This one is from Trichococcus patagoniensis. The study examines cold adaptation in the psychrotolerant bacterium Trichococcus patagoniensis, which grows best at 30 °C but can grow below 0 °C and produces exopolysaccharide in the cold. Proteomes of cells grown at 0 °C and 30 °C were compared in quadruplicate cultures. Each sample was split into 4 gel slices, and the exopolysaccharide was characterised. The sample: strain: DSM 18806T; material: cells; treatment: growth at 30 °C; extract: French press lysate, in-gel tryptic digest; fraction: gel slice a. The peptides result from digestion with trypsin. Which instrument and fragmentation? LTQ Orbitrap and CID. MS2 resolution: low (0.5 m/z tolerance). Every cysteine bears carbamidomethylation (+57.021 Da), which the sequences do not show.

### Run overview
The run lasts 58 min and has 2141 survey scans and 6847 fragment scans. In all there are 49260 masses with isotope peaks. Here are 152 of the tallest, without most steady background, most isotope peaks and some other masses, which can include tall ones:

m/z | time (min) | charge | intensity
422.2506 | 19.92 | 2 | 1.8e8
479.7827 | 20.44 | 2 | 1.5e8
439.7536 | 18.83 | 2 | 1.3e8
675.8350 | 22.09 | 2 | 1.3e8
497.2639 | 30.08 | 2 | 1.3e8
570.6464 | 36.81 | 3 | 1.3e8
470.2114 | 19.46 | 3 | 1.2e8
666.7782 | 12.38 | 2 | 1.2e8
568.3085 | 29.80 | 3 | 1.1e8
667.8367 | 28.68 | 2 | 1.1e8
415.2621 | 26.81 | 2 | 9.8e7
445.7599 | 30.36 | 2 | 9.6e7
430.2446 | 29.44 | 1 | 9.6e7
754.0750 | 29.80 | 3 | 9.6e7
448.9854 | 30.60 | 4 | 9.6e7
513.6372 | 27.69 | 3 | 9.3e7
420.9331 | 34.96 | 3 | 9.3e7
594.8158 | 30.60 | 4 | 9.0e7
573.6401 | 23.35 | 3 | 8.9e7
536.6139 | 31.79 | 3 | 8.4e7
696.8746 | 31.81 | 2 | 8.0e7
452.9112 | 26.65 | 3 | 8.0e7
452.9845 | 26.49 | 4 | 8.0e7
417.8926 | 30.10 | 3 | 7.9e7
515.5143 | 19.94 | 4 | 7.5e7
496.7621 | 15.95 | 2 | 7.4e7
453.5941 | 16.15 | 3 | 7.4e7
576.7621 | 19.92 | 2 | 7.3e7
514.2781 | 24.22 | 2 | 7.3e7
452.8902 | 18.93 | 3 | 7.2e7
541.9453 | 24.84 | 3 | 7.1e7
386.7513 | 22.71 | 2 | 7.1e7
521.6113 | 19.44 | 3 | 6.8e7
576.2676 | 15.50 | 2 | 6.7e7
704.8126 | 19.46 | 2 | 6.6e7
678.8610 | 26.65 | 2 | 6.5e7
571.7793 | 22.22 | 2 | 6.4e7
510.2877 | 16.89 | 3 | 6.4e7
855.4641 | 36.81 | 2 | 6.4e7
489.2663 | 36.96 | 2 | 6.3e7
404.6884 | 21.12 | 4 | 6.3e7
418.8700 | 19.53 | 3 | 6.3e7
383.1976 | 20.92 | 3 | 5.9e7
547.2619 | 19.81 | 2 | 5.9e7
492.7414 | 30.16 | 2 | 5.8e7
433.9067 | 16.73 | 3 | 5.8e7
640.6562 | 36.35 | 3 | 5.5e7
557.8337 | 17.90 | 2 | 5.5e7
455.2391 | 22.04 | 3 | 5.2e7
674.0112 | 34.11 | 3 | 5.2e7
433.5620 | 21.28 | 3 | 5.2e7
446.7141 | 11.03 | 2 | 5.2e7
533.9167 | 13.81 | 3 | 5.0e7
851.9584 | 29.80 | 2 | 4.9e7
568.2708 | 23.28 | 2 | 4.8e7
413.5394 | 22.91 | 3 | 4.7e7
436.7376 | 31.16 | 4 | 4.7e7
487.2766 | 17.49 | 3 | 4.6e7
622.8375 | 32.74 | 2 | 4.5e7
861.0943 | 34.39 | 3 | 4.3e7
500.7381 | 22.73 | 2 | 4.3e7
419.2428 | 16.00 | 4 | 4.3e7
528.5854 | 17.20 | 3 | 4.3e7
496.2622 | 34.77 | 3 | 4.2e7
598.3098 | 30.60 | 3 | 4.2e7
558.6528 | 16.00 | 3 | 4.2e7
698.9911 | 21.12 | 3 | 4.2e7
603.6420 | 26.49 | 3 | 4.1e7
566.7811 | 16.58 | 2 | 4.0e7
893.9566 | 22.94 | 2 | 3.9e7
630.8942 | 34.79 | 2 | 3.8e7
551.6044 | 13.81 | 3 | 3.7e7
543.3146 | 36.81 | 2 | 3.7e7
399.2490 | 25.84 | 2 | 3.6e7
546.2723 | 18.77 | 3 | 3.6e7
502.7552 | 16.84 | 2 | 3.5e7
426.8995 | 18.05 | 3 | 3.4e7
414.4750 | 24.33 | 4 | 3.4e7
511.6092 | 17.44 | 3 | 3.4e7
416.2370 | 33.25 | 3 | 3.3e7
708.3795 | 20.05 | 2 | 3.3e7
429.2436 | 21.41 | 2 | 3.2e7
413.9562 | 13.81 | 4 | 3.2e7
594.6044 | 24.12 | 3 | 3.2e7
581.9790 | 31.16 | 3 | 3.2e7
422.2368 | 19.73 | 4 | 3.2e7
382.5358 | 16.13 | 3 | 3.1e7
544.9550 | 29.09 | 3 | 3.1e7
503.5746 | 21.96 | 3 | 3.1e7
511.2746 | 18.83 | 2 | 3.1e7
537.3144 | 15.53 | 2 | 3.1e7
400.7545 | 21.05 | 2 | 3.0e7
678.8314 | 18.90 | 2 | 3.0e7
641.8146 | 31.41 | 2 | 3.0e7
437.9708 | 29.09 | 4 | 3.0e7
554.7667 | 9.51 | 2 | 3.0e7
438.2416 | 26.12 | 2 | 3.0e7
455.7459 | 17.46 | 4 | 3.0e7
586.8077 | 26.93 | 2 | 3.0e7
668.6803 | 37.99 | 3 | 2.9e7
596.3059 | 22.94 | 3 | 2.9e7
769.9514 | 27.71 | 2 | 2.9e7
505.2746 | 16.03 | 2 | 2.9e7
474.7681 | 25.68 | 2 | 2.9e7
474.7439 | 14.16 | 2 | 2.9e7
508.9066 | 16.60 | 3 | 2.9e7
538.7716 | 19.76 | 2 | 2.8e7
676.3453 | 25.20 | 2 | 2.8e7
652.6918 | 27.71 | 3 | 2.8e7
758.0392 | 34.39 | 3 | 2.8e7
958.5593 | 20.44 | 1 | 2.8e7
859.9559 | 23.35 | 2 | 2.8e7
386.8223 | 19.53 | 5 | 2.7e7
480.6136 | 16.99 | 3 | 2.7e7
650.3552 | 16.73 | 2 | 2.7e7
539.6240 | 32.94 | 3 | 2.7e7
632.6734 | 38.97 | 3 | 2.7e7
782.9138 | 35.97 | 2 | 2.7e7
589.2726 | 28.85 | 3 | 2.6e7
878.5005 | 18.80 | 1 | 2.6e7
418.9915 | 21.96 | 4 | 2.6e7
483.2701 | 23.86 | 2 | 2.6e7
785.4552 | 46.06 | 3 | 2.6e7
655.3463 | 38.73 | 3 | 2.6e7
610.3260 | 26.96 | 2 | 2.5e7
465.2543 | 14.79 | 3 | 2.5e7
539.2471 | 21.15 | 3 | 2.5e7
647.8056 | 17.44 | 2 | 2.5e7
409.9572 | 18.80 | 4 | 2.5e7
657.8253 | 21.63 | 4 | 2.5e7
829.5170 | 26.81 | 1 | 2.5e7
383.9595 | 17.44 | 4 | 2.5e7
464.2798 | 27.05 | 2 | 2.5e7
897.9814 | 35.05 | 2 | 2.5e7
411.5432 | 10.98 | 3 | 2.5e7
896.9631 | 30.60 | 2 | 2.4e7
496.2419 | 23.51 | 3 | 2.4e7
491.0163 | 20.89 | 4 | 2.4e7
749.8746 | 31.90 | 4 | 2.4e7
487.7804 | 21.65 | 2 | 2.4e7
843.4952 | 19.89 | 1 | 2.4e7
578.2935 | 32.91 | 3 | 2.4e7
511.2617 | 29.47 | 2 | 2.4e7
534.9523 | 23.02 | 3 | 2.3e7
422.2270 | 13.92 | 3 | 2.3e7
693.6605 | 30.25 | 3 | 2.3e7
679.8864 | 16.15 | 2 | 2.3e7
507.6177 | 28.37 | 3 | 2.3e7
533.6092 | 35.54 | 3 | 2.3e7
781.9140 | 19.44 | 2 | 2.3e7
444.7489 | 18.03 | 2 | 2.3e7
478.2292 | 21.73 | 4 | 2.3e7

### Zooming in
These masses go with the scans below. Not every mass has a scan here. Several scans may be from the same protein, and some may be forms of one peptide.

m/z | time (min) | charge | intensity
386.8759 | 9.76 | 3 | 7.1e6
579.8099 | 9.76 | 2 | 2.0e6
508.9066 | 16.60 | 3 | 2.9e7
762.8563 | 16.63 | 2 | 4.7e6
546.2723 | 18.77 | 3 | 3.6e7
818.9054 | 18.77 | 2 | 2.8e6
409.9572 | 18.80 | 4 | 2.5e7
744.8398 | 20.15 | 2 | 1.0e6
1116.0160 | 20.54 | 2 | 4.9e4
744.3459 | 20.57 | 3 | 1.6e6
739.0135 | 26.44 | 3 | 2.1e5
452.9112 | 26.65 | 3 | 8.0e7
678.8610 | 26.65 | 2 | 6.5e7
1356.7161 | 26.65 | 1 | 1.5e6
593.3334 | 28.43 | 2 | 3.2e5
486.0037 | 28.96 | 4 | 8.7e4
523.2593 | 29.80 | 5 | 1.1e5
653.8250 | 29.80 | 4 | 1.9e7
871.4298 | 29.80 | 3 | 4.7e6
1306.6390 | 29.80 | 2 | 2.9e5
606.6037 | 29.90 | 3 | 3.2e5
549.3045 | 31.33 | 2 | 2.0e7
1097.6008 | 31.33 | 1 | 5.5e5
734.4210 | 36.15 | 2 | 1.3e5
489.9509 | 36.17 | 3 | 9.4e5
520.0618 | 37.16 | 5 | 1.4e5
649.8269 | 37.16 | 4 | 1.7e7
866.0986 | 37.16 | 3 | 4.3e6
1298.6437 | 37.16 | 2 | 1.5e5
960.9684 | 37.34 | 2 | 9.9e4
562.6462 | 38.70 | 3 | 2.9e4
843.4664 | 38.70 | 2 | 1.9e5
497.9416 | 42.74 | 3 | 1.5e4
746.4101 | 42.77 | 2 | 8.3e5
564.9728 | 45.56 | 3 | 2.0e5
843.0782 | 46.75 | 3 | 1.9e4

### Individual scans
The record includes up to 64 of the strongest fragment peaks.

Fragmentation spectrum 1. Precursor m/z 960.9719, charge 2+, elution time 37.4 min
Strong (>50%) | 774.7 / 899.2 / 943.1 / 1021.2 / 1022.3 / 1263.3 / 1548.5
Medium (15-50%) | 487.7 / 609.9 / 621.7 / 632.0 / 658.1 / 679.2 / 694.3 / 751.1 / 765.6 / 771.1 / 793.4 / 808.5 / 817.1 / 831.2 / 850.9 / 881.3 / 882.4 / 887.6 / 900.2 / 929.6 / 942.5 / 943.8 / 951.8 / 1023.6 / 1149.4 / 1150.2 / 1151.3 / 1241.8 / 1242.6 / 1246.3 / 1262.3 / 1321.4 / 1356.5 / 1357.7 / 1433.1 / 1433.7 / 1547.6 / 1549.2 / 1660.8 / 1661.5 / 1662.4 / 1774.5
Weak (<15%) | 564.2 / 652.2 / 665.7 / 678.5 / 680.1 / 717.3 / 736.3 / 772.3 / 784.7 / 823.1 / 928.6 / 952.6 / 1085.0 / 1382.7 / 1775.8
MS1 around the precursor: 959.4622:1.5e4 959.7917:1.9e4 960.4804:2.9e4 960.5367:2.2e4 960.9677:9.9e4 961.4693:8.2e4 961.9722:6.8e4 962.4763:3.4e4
Explained peaks:
  658.1 y6
  717.3 b13^2
  736.3 y13^2
  771.1 y7
  772.3 y7+i
  774.7 b14^2
  793.4 y14^2
  831.2 b15^2
  850.9 y15^2
  881.3 y8-H2O
  899.2 y8
  900.2 y8+i
  951.8 precursor-H2O^2
  1022.3 b9
  1150.2 b10
  1151.3 b10+i
  1241.8 y11
  1246.3 b11-NH3
  1263.3 b11
  1356.5 y12
  1357.7 y12+i
  1433.7 b13
  1548.5 b14
  1661.5 b15
  1662.4 b15+i
  1774.5 b16
Putative peptide: YGN[Deamidated]NDDRADQIGIDLLK (confidence 80%); alternatively YGNN[Deamidated]DDRADQIGIDLLK (confidence 15%)
These differ only in where the modification sits.
Protein: Formate acetyltransferase (C8U37_10827, A0A2T5IKY9)

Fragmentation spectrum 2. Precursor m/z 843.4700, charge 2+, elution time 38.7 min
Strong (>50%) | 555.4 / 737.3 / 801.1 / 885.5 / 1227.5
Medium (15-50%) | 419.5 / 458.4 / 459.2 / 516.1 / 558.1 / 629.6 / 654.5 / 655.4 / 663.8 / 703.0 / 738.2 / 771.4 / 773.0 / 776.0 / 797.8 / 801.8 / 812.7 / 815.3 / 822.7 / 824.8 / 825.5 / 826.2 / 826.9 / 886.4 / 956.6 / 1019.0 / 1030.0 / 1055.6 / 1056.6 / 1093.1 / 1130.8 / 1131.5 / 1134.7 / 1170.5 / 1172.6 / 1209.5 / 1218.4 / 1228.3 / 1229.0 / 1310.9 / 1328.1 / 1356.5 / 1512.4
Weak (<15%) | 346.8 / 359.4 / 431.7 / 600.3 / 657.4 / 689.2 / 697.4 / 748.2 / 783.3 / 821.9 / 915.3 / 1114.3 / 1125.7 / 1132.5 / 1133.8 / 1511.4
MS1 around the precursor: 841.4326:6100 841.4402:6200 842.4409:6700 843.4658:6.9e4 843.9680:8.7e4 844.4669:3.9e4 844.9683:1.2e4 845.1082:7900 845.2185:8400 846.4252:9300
Explained peaks:
  359.4 y3
  458.4 y4
  459.2 b4
  516.1 b5
  555.4 y5
  663.8 y13^2
  737.3 y14^2
  771.4 y7
  783.3 b8-H2O
  885.5 y8
  886.4 y8+i
  915.3 b9
  1055.6 y10
  1131.5 b11
  1132.5 b11+i
  1170.5 y11
  1209.5 y12-H2O
  1227.5 y12
  1228.3 y12+i
Putative peptide: VIFVGDGINDTPVLAR (confidence 99%)
Protein: Cd2+/Zn2+-exporting ATPase (C8U37_1102, A0A2T5IJT8)

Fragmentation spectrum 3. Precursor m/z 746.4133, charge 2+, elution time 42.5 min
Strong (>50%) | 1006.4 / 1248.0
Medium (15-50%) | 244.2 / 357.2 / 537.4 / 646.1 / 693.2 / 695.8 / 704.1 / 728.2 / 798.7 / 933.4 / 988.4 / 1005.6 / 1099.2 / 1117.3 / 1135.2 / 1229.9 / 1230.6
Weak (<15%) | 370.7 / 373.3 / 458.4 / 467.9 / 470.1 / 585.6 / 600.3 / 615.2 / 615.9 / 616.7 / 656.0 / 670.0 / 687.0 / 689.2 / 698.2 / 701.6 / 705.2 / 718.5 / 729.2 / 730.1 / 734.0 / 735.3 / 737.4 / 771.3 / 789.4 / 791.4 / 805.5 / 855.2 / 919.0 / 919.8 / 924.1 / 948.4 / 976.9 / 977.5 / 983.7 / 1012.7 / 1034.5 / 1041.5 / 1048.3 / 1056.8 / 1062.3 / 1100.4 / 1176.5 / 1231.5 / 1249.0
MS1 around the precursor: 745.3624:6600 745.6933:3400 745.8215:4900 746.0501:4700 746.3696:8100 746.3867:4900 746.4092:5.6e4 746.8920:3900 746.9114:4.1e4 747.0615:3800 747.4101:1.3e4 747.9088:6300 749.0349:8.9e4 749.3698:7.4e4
Explained peaks:
  244.2 y2
  357.2 y3
  467.9 b5-H2O
  470.1 y4
  687.0 b7
  704.1 y6
  705.2 y6+i
  737.4 precursor-H2O^2
  771.3 b8-NH3
  805.5 y7
  988.4 y9-H2O
  1006.4 y9
  1117.3 b11-H2O
  1176.5 y11
  1230.6 b12-H2O
  1231.5 b12-H2O+i
Putative peptide: SLDGISNTFSIIPK (confidence 99%)
Protein: Formate acetyltransferase (C8U37_10827, A0A2T5IKY9)

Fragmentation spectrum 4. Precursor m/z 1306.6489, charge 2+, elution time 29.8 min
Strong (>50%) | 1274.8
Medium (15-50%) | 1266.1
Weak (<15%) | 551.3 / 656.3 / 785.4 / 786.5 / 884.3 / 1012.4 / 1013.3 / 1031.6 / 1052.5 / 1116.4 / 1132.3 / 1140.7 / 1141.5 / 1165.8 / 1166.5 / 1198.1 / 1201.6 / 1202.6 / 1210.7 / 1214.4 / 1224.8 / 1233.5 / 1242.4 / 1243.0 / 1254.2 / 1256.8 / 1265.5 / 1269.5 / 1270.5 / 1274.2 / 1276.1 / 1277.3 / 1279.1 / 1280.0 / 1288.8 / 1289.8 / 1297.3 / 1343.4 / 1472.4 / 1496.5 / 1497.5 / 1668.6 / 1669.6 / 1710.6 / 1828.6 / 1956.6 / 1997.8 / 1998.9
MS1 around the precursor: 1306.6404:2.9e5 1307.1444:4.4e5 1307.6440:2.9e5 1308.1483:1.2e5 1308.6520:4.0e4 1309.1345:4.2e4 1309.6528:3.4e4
Explained peaks:
  551.3 y5
  785.4 b7
  786.5 b7+i
  884.3 b8
  1012.4 b9
  1013.3 b9+i
  1031.6 b18^2
  1116.4 y10
  1140.7 b10
  1141.5 b10+i
  1198.1 b21^2
  1214.4 y21^2
  1233.5 b22^2
  1269.5 b11
  1270.5 b11+i
  1343.4 y12
  1472.4 y13
  1496.5 b13
  1497.5 b13+i
Putative peptide: ALGREEEVQKENLTAM[Oxidation]MDGYIAK (confidence 55%); alternatively ALGREEEVQKENLTAMM[Oxidation]DGYIAK (confidence 40%)
These differ only in where the modification sits.
Protein: Formate acetyltransferase (C8U37_10827, A0A2T5IKY9)

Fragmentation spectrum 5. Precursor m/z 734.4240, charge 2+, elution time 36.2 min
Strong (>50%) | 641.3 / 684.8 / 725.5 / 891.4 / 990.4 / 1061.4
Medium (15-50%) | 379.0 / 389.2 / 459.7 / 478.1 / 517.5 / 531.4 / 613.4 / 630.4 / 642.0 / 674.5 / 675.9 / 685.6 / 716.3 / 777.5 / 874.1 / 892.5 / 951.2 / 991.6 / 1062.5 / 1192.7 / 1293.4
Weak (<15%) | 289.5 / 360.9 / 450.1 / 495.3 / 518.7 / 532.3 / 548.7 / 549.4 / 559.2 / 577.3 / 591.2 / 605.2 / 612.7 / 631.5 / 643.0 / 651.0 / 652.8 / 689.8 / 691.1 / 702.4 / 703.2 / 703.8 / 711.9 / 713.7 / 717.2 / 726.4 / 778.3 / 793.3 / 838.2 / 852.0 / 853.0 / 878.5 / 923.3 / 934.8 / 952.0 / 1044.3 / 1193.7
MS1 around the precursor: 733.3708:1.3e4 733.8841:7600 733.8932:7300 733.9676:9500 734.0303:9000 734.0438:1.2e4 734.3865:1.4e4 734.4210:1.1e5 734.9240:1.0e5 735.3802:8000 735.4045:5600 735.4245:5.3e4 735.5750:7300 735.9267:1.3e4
Explained peaks:
  379.0 a4
  389.2 y3
  450.1 a5
  478.1 b5
  517.5 y4
  531.4 y9^2 or b10-H2O^2
  559.2 b6-H2O
  577.3 b6
  630.4 y5
  631.5 y5+i
  641.3 y11^2
  684.8 y12^2
  691.1 b7
  725.5 precursor-H2O^2
  777.5 y6
  838.2 b8
  891.4 y7
  892.5 y7+i
  990.4 y8
  1061.4 y9
  1192.7 b11
  1193.7 b11+i
Putative peptide: VSGYAVNFIKLTR (confidence 99%)
Protein: Formate acetyltransferase (C8U37_10827, A0A2T5IKY9)

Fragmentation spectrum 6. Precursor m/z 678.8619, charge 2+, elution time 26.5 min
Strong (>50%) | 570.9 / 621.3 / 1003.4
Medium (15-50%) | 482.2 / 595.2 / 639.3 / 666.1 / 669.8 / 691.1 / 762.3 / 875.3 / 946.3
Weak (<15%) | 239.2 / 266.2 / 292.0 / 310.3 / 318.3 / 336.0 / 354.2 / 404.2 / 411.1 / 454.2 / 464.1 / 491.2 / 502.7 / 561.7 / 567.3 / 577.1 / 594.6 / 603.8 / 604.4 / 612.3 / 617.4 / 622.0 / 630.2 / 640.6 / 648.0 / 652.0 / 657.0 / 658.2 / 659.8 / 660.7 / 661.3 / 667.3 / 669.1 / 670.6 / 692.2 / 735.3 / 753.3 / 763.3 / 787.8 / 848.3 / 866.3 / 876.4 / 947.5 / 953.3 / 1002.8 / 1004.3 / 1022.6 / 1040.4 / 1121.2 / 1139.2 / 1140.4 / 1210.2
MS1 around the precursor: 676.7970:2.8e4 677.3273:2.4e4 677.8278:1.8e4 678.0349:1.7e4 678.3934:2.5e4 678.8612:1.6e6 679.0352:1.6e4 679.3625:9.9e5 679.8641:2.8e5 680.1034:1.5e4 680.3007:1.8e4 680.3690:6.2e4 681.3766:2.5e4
Explained peaks:
  336.0 b3-H2O
  354.2 b3
  404.2 y4
  411.1 b4
  454.2 a5
  464.1 b5-H2O
  482.2 b5
  491.2 y5
  570.9 y12^2
  577.1 b6-H2O
  595.2 b6
  604.4 y6
  621.3 y13^2
  666.1 b7
  667.3 b7+i
  669.8 precursor-H2O^2
  691.1 y7
  692.2 y7+i
  735.3 b8-H2O
  753.3 b8
  762.3 y8
  763.3 y8+i
  848.3 b9-H2O
  866.3 b9
  875.3 y9
  876.4 y9+i
  946.3 y10
  947.5 y10+i
  953.3 b10
  1003.4 y11
  1004.3 y11+i
  1040.4 b11
  1139.2 b12
  1140.4 y12
  1210.2 b13
Putative peptide: DTHGALASLSSVAK (confidence 99%)
Protein: Formate acetyltransferase (C8U37_10827, A0A2T5IKY9)

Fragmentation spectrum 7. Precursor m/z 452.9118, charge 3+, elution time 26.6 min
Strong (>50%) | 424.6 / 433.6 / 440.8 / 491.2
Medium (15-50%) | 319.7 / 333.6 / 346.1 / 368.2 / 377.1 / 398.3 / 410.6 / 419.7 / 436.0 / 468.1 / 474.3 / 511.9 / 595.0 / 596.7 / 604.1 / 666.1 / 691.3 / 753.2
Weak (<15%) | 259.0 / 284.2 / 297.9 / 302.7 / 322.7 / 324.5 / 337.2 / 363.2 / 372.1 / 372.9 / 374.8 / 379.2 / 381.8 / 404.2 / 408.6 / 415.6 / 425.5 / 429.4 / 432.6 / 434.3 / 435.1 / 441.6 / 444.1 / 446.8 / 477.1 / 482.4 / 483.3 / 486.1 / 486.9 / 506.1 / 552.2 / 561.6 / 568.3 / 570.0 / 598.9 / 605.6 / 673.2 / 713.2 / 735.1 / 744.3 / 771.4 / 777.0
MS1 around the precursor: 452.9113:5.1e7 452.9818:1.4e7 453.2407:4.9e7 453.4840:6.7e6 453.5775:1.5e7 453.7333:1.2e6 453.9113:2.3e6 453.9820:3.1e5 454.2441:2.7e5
The same neutral mass as scan 6, in a different charge state and at about the same time. The peaks in common include scan 6's b6, b7, b8, y4, y5, y6 and y7.
Explained peaks:
  302.7 y6^2
  333.6 b7^2
  346.1 y7^2
  377.1 b8^2
  381.8 y8^2
  404.2 y4
  424.6 b9-H2O^2
  433.6 b9^2
  477.1 b10^2
  491.2 y5
  595.0 b6
  596.7 b13-H2O^2
  604.1 y6
  666.1 b7
  691.3 y7
  753.2 b8
Putative peptide: DTHGALASLSSVAK (confidence 99%)
Protein: Formate acetyltransferase (C8U37_10827, A0A2T5IKY9)

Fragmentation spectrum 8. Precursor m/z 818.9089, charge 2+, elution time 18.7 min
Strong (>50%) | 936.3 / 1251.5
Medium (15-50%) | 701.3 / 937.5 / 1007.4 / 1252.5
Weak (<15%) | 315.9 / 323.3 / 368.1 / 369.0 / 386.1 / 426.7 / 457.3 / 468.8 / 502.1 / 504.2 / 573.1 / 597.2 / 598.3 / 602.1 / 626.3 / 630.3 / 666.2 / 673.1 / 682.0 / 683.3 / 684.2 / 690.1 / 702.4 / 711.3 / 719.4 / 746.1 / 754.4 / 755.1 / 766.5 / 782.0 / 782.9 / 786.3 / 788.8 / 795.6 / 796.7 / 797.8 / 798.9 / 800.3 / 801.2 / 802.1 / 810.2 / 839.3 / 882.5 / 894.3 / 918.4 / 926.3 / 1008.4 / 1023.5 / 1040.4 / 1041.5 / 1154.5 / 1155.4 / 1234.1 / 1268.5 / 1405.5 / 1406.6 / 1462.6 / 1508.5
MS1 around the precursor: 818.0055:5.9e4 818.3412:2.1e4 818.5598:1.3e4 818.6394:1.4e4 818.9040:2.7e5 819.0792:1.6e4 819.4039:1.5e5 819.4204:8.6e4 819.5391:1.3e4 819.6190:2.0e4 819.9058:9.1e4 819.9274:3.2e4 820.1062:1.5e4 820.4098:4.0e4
Explained peaks:
  368.1 b4-H2O
  386.1 b4
  504.2 y10^2
  597.2 y5
  598.3 y5+i
  626.3 y12^2
  630.3 b6
  683.3 b7-H2O
  701.3 b7
  702.4 b7+i
  711.3 y6
  719.4 y14^2
  755.1 y15^2
  839.3 y8
  926.3 b10
  936.3 y9
  1007.4 y10
  1008.4 y10+i
  1023.5 b11-NH3
  1040.4 b11
  1041.5 b11+i
  1154.5 y11
  1155.4 y11+i
  1251.5 y12
  1252.5 y12+i
  1268.5 b13
  1405.5 b14
  1406.6 b14+i
  1462.6 b15
Putative peptide: KAGEPFAPGANPMHGR (confidence 99%)
Protein: Formate acetyltransferase (C8U37_10827, A0A2T5IKY9)

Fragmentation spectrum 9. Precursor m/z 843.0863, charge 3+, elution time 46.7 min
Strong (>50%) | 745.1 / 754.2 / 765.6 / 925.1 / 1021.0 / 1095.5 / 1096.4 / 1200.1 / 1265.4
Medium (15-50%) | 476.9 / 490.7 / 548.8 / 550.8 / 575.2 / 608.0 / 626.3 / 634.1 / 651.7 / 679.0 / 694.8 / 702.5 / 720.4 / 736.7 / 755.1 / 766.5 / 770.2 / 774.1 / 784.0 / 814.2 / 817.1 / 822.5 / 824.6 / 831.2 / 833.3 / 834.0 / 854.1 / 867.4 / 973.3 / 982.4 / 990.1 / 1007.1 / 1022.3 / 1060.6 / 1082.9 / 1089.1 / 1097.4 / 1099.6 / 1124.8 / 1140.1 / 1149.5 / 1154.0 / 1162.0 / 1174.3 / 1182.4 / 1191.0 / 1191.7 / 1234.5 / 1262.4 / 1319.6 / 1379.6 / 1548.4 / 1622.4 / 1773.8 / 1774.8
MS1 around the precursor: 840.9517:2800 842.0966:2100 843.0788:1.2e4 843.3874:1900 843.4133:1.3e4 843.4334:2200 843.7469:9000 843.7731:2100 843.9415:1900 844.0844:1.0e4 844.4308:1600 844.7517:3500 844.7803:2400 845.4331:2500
Explained peaks:
  490.7 y8^2
  548.8 y9^2
  575.2 b10^2
  626.3 y5
  651.7 b12-NH3^2 or b12-H2O^2
  754.2 y13^2 or y6
  774.1 b14^2
  817.1 b7-H2O
  831.2 b15^2
  867.4 y7
  925.1 y16^2
  982.4 y17^2
  1095.5 y9
  1191.0 b21^2
  1262.4 b11
  1319.6 b12
  1773.8 b16
  1774.8 b16+i
Putative peptide: YGNNDDRADQIGIDLLKQYMGK (confidence 99%)
Protein: Formate acetyltransferase (C8U37_10827, A0A2T5IKY9)

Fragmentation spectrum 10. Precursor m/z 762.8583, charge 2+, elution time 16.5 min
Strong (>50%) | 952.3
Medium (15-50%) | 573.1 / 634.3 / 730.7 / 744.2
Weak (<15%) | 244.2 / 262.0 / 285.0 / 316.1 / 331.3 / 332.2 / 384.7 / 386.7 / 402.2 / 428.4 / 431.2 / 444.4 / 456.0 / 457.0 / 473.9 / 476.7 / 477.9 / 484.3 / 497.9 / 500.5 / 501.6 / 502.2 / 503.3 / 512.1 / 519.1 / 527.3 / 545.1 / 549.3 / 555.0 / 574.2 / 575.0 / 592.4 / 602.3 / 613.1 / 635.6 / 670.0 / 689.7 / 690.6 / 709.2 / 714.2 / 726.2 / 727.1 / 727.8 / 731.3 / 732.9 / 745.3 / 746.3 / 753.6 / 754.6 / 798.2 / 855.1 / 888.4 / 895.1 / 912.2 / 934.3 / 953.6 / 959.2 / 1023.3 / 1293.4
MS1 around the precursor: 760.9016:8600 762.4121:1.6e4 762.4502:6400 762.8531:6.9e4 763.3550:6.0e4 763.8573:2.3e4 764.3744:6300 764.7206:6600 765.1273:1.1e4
Explained peaks:
  476.7 y9^2
  512.1 y10^2
  545.1 a6
  555.0 b6-H2O
  573.1 b6
  574.2 b6+i
  613.1 y5
  634.3 y12^2
  753.6 precursor-H2O^2
  912.2 b10
  952.3 y9
  1023.3 y10
  1293.4 b13
Putative peptide: AGEPFAPGANPM[Oxidation]HGR (confidence 99%)
Protein: Formate acetyltransferase (C8U37_10827, A0A2T5IKY9)

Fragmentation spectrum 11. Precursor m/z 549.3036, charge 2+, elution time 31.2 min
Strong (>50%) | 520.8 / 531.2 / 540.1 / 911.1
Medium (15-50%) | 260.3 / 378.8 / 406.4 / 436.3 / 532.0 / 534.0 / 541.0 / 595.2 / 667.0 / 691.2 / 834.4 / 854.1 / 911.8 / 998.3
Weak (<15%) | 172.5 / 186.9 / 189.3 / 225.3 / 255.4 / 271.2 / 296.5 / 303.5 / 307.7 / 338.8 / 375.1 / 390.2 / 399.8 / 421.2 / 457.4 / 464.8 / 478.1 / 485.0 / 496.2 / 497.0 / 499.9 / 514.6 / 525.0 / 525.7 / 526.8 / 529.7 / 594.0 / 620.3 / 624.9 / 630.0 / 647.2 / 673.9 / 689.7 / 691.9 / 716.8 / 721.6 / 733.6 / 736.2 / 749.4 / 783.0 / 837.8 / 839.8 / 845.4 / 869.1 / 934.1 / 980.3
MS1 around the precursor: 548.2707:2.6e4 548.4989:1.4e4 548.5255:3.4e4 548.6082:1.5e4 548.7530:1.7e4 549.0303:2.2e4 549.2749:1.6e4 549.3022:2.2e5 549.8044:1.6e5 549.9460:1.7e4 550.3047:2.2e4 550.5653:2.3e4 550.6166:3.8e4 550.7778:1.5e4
Compared with scan 5, this peptide measures about 370.24 Da lighter. The peaks in common include scan 5's b5. Moved by the same mass, divided by the ion's charge: scan 5's y5 to 260.3 (y2 here), y8 to 620.3 (y5 here), y12^2 to 499.9 (y9^2 here).
Explained peaks:
  186.9 b2
  260.3 y2
  390.2 y3-NH3
  478.1 b5
  499.9 y9^2
  540.1 precursor-H2O^2
  620.3 y5
  691.2 y6 or b7
  854.1 y7
  911.1 y8
  980.3 y9-H2O
  998.3 y9
Putative peptide: VSGYAVNFIK (confidence 98%)
Protein: Formate acetyltransferase (C8U37_10827, A0A2T5IKY9)

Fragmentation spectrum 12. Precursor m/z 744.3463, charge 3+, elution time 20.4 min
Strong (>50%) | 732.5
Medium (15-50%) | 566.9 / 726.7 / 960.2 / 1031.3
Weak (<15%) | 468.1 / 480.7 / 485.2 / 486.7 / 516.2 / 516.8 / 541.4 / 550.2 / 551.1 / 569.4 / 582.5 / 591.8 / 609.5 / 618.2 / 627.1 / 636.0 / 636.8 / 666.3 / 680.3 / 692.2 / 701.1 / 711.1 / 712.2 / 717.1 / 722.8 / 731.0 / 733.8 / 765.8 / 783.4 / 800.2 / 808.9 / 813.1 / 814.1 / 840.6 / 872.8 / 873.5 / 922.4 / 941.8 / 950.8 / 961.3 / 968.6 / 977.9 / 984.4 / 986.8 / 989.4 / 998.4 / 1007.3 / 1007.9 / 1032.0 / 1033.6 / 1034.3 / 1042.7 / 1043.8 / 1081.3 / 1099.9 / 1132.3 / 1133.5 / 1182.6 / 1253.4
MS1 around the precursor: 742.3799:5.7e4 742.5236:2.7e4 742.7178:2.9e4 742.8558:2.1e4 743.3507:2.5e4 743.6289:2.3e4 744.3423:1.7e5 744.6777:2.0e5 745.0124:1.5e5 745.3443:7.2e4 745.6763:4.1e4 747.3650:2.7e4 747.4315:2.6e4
Explained peaks:
  480.7 y8^2
  516.2 y9^2
  550.2 b9^2
  551.1 y5
  566.9 y10^2
  591.8 b10-H2O^2
  666.3 y6
  680.3 y12^2
  783.4 b13^2
  808.9 y14^2
  872.8 y15^2
  922.4 y16^2
  941.8 b16-H2O^2
  950.8 b16^2
  960.2 y8
  961.3 y8+i
  986.8 y17^2
  998.4 b17-H2O^2
  1007.3 b17^2
  1031.3 y9
  1132.3 y10
Putative peptide: EEEVQKENLTAM[Oxidation]M[Oxidation]DGYIAK (confidence 99%)
Protein: Formate acetyltransferase (C8U37_10827, A0A2T5IKY9)

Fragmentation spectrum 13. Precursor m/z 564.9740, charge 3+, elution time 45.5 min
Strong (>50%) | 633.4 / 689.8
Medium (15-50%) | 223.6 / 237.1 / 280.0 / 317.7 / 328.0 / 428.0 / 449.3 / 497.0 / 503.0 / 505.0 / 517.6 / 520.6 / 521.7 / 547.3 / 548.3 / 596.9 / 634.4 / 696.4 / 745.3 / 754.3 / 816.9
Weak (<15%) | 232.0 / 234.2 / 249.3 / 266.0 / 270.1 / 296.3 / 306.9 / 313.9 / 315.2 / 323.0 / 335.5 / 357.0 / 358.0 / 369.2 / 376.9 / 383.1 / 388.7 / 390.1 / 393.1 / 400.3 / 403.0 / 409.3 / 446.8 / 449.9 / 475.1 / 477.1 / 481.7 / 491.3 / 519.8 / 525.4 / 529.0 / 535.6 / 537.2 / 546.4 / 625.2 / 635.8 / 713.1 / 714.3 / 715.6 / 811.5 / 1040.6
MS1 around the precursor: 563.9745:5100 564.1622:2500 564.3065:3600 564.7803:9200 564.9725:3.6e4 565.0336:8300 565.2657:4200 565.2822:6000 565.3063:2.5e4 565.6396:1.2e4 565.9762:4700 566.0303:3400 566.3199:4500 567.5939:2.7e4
Explained peaks:
  313.9 y5^2
  315.2 b3
  525.4 b10-H2O^2
  548.3 y9^2
  633.4 y11^2
  689.8 y12^2
  754.3 y6 or y13^2
  811.5 y14^2
Putative peptide: ADQIGIDLLKQYMGK (confidence 99%)
Protein: Formate acetyltransferase (C8U37_10827, A0A2T5IKY9)

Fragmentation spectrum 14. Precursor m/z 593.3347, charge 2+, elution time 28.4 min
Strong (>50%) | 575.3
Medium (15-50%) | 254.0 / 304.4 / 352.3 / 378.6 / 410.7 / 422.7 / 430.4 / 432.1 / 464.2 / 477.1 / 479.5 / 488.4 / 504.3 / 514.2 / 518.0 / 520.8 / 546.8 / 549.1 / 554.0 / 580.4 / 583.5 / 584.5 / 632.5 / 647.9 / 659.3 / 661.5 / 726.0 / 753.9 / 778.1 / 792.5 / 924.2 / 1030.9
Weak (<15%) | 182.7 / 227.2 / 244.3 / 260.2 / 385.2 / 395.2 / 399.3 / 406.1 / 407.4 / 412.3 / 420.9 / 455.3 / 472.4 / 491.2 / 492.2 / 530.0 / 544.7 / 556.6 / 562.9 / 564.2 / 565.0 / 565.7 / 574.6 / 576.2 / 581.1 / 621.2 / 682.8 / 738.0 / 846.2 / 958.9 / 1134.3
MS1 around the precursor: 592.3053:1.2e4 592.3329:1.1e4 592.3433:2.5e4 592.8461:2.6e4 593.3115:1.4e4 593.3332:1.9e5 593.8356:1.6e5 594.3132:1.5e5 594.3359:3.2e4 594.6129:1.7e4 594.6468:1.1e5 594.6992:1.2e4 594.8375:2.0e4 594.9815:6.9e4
Explained peaks:
  227.2 b2
  455.3 b4
  504.3 y5
  584.5 precursor-H2O^2
  632.5 y6
Putative peptide: ILDLVQNASGR (confidence 90%)
Protein: Cd2+/Zn2+-exporting ATPase (C8U37_1102, A0A2T5IJT8)

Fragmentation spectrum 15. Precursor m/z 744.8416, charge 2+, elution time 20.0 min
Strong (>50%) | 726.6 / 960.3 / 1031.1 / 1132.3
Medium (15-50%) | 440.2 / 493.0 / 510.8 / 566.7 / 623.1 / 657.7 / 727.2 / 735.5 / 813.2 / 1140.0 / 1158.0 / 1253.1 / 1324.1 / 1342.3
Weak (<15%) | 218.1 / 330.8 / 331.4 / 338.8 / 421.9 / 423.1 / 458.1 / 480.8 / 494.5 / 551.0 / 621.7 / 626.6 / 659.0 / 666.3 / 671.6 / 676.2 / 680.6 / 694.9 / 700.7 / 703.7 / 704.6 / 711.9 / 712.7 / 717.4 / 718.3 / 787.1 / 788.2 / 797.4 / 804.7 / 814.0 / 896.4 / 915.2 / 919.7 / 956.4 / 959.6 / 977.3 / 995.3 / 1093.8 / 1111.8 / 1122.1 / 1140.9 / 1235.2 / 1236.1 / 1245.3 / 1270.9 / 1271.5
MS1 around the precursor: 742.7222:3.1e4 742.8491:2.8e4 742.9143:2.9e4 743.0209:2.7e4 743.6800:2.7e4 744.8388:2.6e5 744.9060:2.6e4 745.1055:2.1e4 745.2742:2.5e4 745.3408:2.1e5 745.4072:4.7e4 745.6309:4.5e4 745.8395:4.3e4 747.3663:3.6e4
Relative to scan 12, this peptide measures about 742.35 Da lighter. Shared peaks include scan 12's y5, y6, y8, y8^2, y9, y10 and y10^2.
Explained peaks:
  218.1 y2
  338.8 b3-H2O
  458.1 b4
  480.8 y8^2
  551.0 y5
  566.7 y10^2
  623.1 y11^2
  666.3 y6
  676.2 b6
  735.5 precursor-H2O^2
  813.2 y7
  814.0 y7+i
  960.3 y8
  977.3 b9-H2O
  995.3 b9
  1031.1 y9
  1132.3 y10
  1158.0 b10
  1245.3 y11
  1271.5 b11
  1342.3 b12
Putative peptide: ENLTAM[Oxidation]M[Oxidation]DGYIAK (confidence 99%)
Protein: Formate acetyltransferase (C8U37_10827, A0A2T5IKY9)

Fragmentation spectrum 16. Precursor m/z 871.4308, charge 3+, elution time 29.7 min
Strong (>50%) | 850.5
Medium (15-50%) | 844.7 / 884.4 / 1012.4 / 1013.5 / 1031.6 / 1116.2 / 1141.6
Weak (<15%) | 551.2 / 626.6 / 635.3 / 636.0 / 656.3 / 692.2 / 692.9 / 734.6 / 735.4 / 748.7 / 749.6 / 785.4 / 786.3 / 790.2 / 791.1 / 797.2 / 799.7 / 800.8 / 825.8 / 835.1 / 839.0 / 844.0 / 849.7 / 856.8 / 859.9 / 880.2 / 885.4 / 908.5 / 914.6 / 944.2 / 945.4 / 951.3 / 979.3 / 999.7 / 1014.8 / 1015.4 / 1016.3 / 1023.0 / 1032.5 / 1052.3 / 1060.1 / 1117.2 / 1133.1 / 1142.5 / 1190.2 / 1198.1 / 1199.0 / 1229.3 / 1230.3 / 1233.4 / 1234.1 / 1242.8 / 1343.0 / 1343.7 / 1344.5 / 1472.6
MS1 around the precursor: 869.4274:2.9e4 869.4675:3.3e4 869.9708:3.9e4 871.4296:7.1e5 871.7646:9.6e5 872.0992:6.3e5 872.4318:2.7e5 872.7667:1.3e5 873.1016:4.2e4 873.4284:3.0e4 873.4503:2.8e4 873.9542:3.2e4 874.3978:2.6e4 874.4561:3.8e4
Compared with scan 12, the neutral mass is about 381.25 Da heavier. The peaks in common include that scan's y5. Shifted by that mass, divided by the ion's charge: that scan's b16^2 to 1141.6 (b20^2 here), b17^2 to 1198.1 (b21^2 here).
Explained peaks:
  551.2 y5
  635.3 b11^2
  656.3 b6
  785.4 b7
  786.3 b7+i
  797.2 y7
  835.1 b15^2
  884.4 b8
  885.4 b8+i
  908.5 b16^2
  944.2 y8
  945.4 y8+i
  1012.4 b9
  1013.5 b9+i
  1015.4 y9
  1016.3 y9+i
  1031.6 b18^2
  1060.1 b19^2
  1116.2 y10
  1117.2 y10+i
  1141.6 b20^2
  1198.1 b21^2
  1343.7 y12
  1344.5 y12+i
  1472.6 y13
Putative peptide: ALGREEEVQKENLTAM[Oxidation]MDGYIAK (confidence 90%); alternatively ALGREEEVQKENLTAMM[Oxidation]DGYIAK (confidence 10%)
These differ only in where the modification sits.
Protein: Formate acetyltransferase (C8U37_10827, A0A2T5IKY9)

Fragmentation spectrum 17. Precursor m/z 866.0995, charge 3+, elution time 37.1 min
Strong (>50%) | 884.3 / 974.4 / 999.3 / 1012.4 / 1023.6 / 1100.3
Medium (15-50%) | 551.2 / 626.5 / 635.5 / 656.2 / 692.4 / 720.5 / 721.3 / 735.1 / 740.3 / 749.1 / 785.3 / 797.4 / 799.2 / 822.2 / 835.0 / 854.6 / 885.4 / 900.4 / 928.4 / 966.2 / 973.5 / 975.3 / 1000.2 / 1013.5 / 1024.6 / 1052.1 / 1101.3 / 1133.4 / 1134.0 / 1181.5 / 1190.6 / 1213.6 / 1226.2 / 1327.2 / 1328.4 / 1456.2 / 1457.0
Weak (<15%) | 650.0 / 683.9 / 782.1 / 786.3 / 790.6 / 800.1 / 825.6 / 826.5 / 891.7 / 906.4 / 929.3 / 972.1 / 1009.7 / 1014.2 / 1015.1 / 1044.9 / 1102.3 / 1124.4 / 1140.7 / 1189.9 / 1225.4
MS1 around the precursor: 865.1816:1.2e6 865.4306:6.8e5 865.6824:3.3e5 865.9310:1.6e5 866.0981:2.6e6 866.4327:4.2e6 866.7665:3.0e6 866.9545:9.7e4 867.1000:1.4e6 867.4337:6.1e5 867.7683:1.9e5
Compared with scan 16, the neutral mass is about 15.99 Da lighter. The peaks in common include scan 16's b6, b7, b8, b9, b11^2, b15^2, y5 and y7. Shifted by that mass, divided by the ion's charge: scan 16's b16^2 to 900.4, b18^2 to 1023.6, b19^2 to 1052.1, b20^2 to 1133.4, b21^2 to 1189.9.
Explained peaks:
  551.2 y5
  635.5 b11^2
  656.2 b6
  692.4 b12^2
  749.1 b13^2
  785.3 b7
  786.3 b7+i
  797.4 y7
  835.0 b15^2
  884.3 b8
  885.4 b8+i
  900.4 b16^2
  906.4 y16^2
  928.4 y8
  929.3 y8+i
  966.2 b17^2
  999.3 y9
  1000.2 y9+i
  1012.4 b9
  1013.5 b9+i
  1023.6 b18^2
  1052.1 b19^2
  1100.3 y10 or y19^2
  1133.4 b20^2
  1189.9 b21^2
  1213.6 y11
  1225.4 b22^2
Putative peptide: ALGREEEVQKENLTAMMDGYIAK (confidence 99%)
Protein: Formate acetyltransferase (C8U37_10827, A0A2T5IKY9)

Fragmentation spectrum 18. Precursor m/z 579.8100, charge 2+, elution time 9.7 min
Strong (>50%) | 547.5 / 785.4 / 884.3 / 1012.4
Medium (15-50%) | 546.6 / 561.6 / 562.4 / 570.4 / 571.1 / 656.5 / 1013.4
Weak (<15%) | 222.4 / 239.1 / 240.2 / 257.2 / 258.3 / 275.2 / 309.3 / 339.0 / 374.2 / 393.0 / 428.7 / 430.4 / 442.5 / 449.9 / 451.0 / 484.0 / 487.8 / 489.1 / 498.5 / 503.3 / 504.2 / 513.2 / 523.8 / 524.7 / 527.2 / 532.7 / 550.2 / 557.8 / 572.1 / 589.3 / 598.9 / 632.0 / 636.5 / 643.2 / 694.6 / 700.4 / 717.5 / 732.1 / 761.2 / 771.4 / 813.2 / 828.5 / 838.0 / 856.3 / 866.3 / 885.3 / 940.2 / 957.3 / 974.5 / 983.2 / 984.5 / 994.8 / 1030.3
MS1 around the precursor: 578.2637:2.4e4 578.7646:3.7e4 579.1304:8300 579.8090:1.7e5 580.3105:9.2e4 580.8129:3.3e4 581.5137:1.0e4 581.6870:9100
Compared with scan 17, this peptide measures about 1437.67 Da lighter. Recurring here: scan 17's b6, b7, b8 and b9.
Explained peaks:
  257.2 y2-H2O
  258.3 y2-NH3
  275.2 y2
  374.2 y3
  503.3 y4
  571.1 precursor-H2O^2
  656.5 b6
  785.4 b7
  884.3 b8
  885.3 b8+i
  974.5 y8
  1012.4 b9
  1013.4 b9+i
Putative peptide: ALGREEEVQK (confidence 99%)
Protein: Formate acetyltransferase (C8U37_10827, A0A2T5IKY9)

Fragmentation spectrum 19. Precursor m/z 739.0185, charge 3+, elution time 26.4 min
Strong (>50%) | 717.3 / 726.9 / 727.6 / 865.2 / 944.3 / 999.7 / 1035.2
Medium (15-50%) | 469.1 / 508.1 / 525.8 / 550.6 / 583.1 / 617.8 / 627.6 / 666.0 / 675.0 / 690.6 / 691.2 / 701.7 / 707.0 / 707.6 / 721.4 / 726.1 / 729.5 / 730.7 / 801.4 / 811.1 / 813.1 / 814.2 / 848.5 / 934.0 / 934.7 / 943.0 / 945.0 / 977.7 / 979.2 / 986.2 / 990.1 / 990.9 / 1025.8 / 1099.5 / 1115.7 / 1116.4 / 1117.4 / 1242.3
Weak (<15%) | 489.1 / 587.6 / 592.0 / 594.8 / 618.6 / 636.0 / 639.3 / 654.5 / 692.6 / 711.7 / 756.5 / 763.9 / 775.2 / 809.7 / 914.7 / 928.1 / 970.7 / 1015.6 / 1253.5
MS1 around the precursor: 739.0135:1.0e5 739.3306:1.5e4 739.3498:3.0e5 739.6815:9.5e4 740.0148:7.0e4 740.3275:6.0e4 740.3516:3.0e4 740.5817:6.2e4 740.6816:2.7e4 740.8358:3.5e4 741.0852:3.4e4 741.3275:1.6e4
Compared with scan 12, the neutral mass is about 15.98 Da lighter. The peaks in common include that scan's y6. Moved by the same mass, divided by the ion's charge: that scan's b13^2 to 775.2, b16^2 to 943.0, b17^2 to 999.7, y8 to 944.3, y9^2 to 508.1.
Explained peaks:
  469.1 b4-H2O
  508.1 y9^2
  636.0 b11^2
  666.0 y6
  701.7 b12^2
  775.2 b13^2
  801.4 y14^2
  813.1 y7
  865.2 y15^2
  914.7 y16^2
  943.0 b16^2
  944.3 y8
  979.2 y17^2
  986.2 b8
  999.7 b17^2
  1035.2 b18^2
  1099.5 b9
  1116.4 y10
  1117.4 y10+i
Putative peptide: EEEVQKENLTAMM[Oxidation]DGYIAK (confidence 98%)
Protein: Formate acetyltransferase (C8U37_10827, A0A2T5IKY9)

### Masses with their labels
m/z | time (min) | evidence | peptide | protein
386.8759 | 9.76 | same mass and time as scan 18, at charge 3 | ALGREEEVQK | Formate acetyltransferase (A0A2T5IKY9)
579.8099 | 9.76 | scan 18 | ALGREEEVQK | Formate acetyltransferase (A0A2T5IKY9)
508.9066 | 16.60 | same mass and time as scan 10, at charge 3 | AGEPFAPGANPM[Oxidation]HGR | Formate acetyltransferase (A0A2T5IKY9)
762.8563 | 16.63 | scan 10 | AGEPFAPGANPM[Oxidation]HGR | Formate acetyltransferase (A0A2T5IKY9)
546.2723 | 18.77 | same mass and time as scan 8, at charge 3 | KAGEPFAPGANPMHGR | Formate acetyltransferase (A0A2T5IKY9)
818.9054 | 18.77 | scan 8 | KAGEPFAPGANPMHGR | Formate acetyltransferase (A0A2T5IKY9)
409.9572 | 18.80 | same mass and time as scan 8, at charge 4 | KAGEPFAPGANPMHGR | Formate acetyltransferase (A0A2T5IKY9)
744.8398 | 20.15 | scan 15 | ENLTAM[Oxidation]M[Oxidation]DGYIAK | Formate acetyltransferase (A0A2T5IKY9)
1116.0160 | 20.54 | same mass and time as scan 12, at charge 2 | EEEVQKENLTAM[Oxidation]M[Oxidation]DGYIAK | Formate acetyltransferase (A0A2T5IKY9)
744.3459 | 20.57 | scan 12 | EEEVQKENLTAM[Oxidation]M[Oxidation]DGYIAK | Formate acetyltransferase (A0A2T5IKY9)
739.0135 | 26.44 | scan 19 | EEEVQKENLTAMM[Oxidation]DGYIAK | Formate acetyltransferase (A0A2T5IKY9)
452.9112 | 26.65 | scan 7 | DTHGALASLSSVAK | Formate acetyltransferase (A0A2T5IKY9)
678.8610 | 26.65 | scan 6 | DTHGALASLSSVAK | Formate acetyltransferase (A0A2T5IKY9)
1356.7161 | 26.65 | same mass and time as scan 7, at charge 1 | DTHGALASLSSVAK | Formate acetyltransferase (A0A2T5IKY9)
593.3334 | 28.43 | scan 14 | ILDLVQNASGR | Cd2+/Zn2+-exporting ATPase (A0A2T5IJT8)
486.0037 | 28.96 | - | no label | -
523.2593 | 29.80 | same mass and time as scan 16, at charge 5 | ALGREEEVQKENLTAM[Oxidation]MDGYIAK (site uncertain) | Formate acetyltransferase (A0A2T5IKY9)
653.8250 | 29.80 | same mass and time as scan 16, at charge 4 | ALGREEEVQKENLTAM[Oxidation]MDGYIAK (site uncertain) | Formate acetyltransferase (A0A2T5IKY9)
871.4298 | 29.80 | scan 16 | ALGREEEVQKENLTAM[Oxidation]MDGYIAK (site uncertain) | Formate acetyltransferase (A0A2T5IKY9)
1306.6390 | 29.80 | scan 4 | ALGREEEVQKENLTAM[Oxidation]MDGYIAK (site uncertain) | Formate acetyltransferase (A0A2T5IKY9)
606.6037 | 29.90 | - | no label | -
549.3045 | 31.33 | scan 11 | VSGYAVNFIK | Formate acetyltransferase (A0A2T5IKY9)
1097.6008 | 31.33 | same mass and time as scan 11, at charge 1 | VSGYAVNFIK | Formate acetyltransferase (A0A2T5IKY9)
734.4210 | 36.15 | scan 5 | VSGYAVNFIKLTR | Formate acetyltransferase (A0A2T5IKY9)
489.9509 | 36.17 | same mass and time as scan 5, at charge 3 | VSGYAVNFIKLTR | Formate acetyltransferase (A0A2T5IKY9)
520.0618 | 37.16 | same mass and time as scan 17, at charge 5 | ALGREEEVQKENLTAMMDGYIAK | Formate acetyltransferase (A0A2T5IKY9)
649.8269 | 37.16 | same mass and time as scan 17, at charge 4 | ALGREEEVQKENLTAMMDGYIAK | Formate acetyltransferase (A0A2T5IKY9)
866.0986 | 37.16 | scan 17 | ALGREEEVQKENLTAMMDGYIAK | Formate acetyltransferase (A0A2T5IKY9)
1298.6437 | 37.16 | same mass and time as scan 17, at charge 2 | ALGREEEVQKENLTAMMDGYIAK | Formate acetyltransferase (A0A2T5IKY9)
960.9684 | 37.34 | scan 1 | YGN[Deamidated]NDDRADQIGIDLLK (site uncertain) | Formate acetyltransferase (A0A2T5IKY9)
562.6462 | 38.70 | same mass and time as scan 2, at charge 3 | VIFVGDGINDTPVLAR | Cd2+/Zn2+-exporting ATPase (A0A2T5IJT8)
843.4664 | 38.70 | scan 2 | VIFVGDGINDTPVLAR | Cd2+/Zn2+-exporting ATPase (A0A2T5IJT8)
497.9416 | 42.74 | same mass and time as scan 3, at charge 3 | SLDGISNTFSIIPK | Formate acetyltransferase (A0A2T5IKY9)
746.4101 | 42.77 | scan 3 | SLDGISNTFSIIPK | Formate acetyltransferase (A0A2T5IKY9)
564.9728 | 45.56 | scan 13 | ADQIGIDLLKQYMGK | Formate acetyltransferase (A0A2T5IKY9)
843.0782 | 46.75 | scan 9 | YGNNDDRADQIGIDLLKQYMGK | Formate acetyltransferase (A0A2T5IKY9)

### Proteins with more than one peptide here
- Scans 1, 3, 4, 5, 6, 7, 8, 9, 10, 11, 12, 13, 15, 16, 17, 18 and 19: 13 peptides of Formate acetyltransferase (C8U37_10827, A0A2T5IKY9). These scans cover residues 554-575, 612-641, 647-683 and 715-727 of its 742 residues.
- Scans 2 and 14: 2 peptides of Cd2+/Zn2+-exporting ATPase (C8U37_1102, A0A2T5IJT8). These scans cover residues 332-342 and 628-643 of its 737 residues.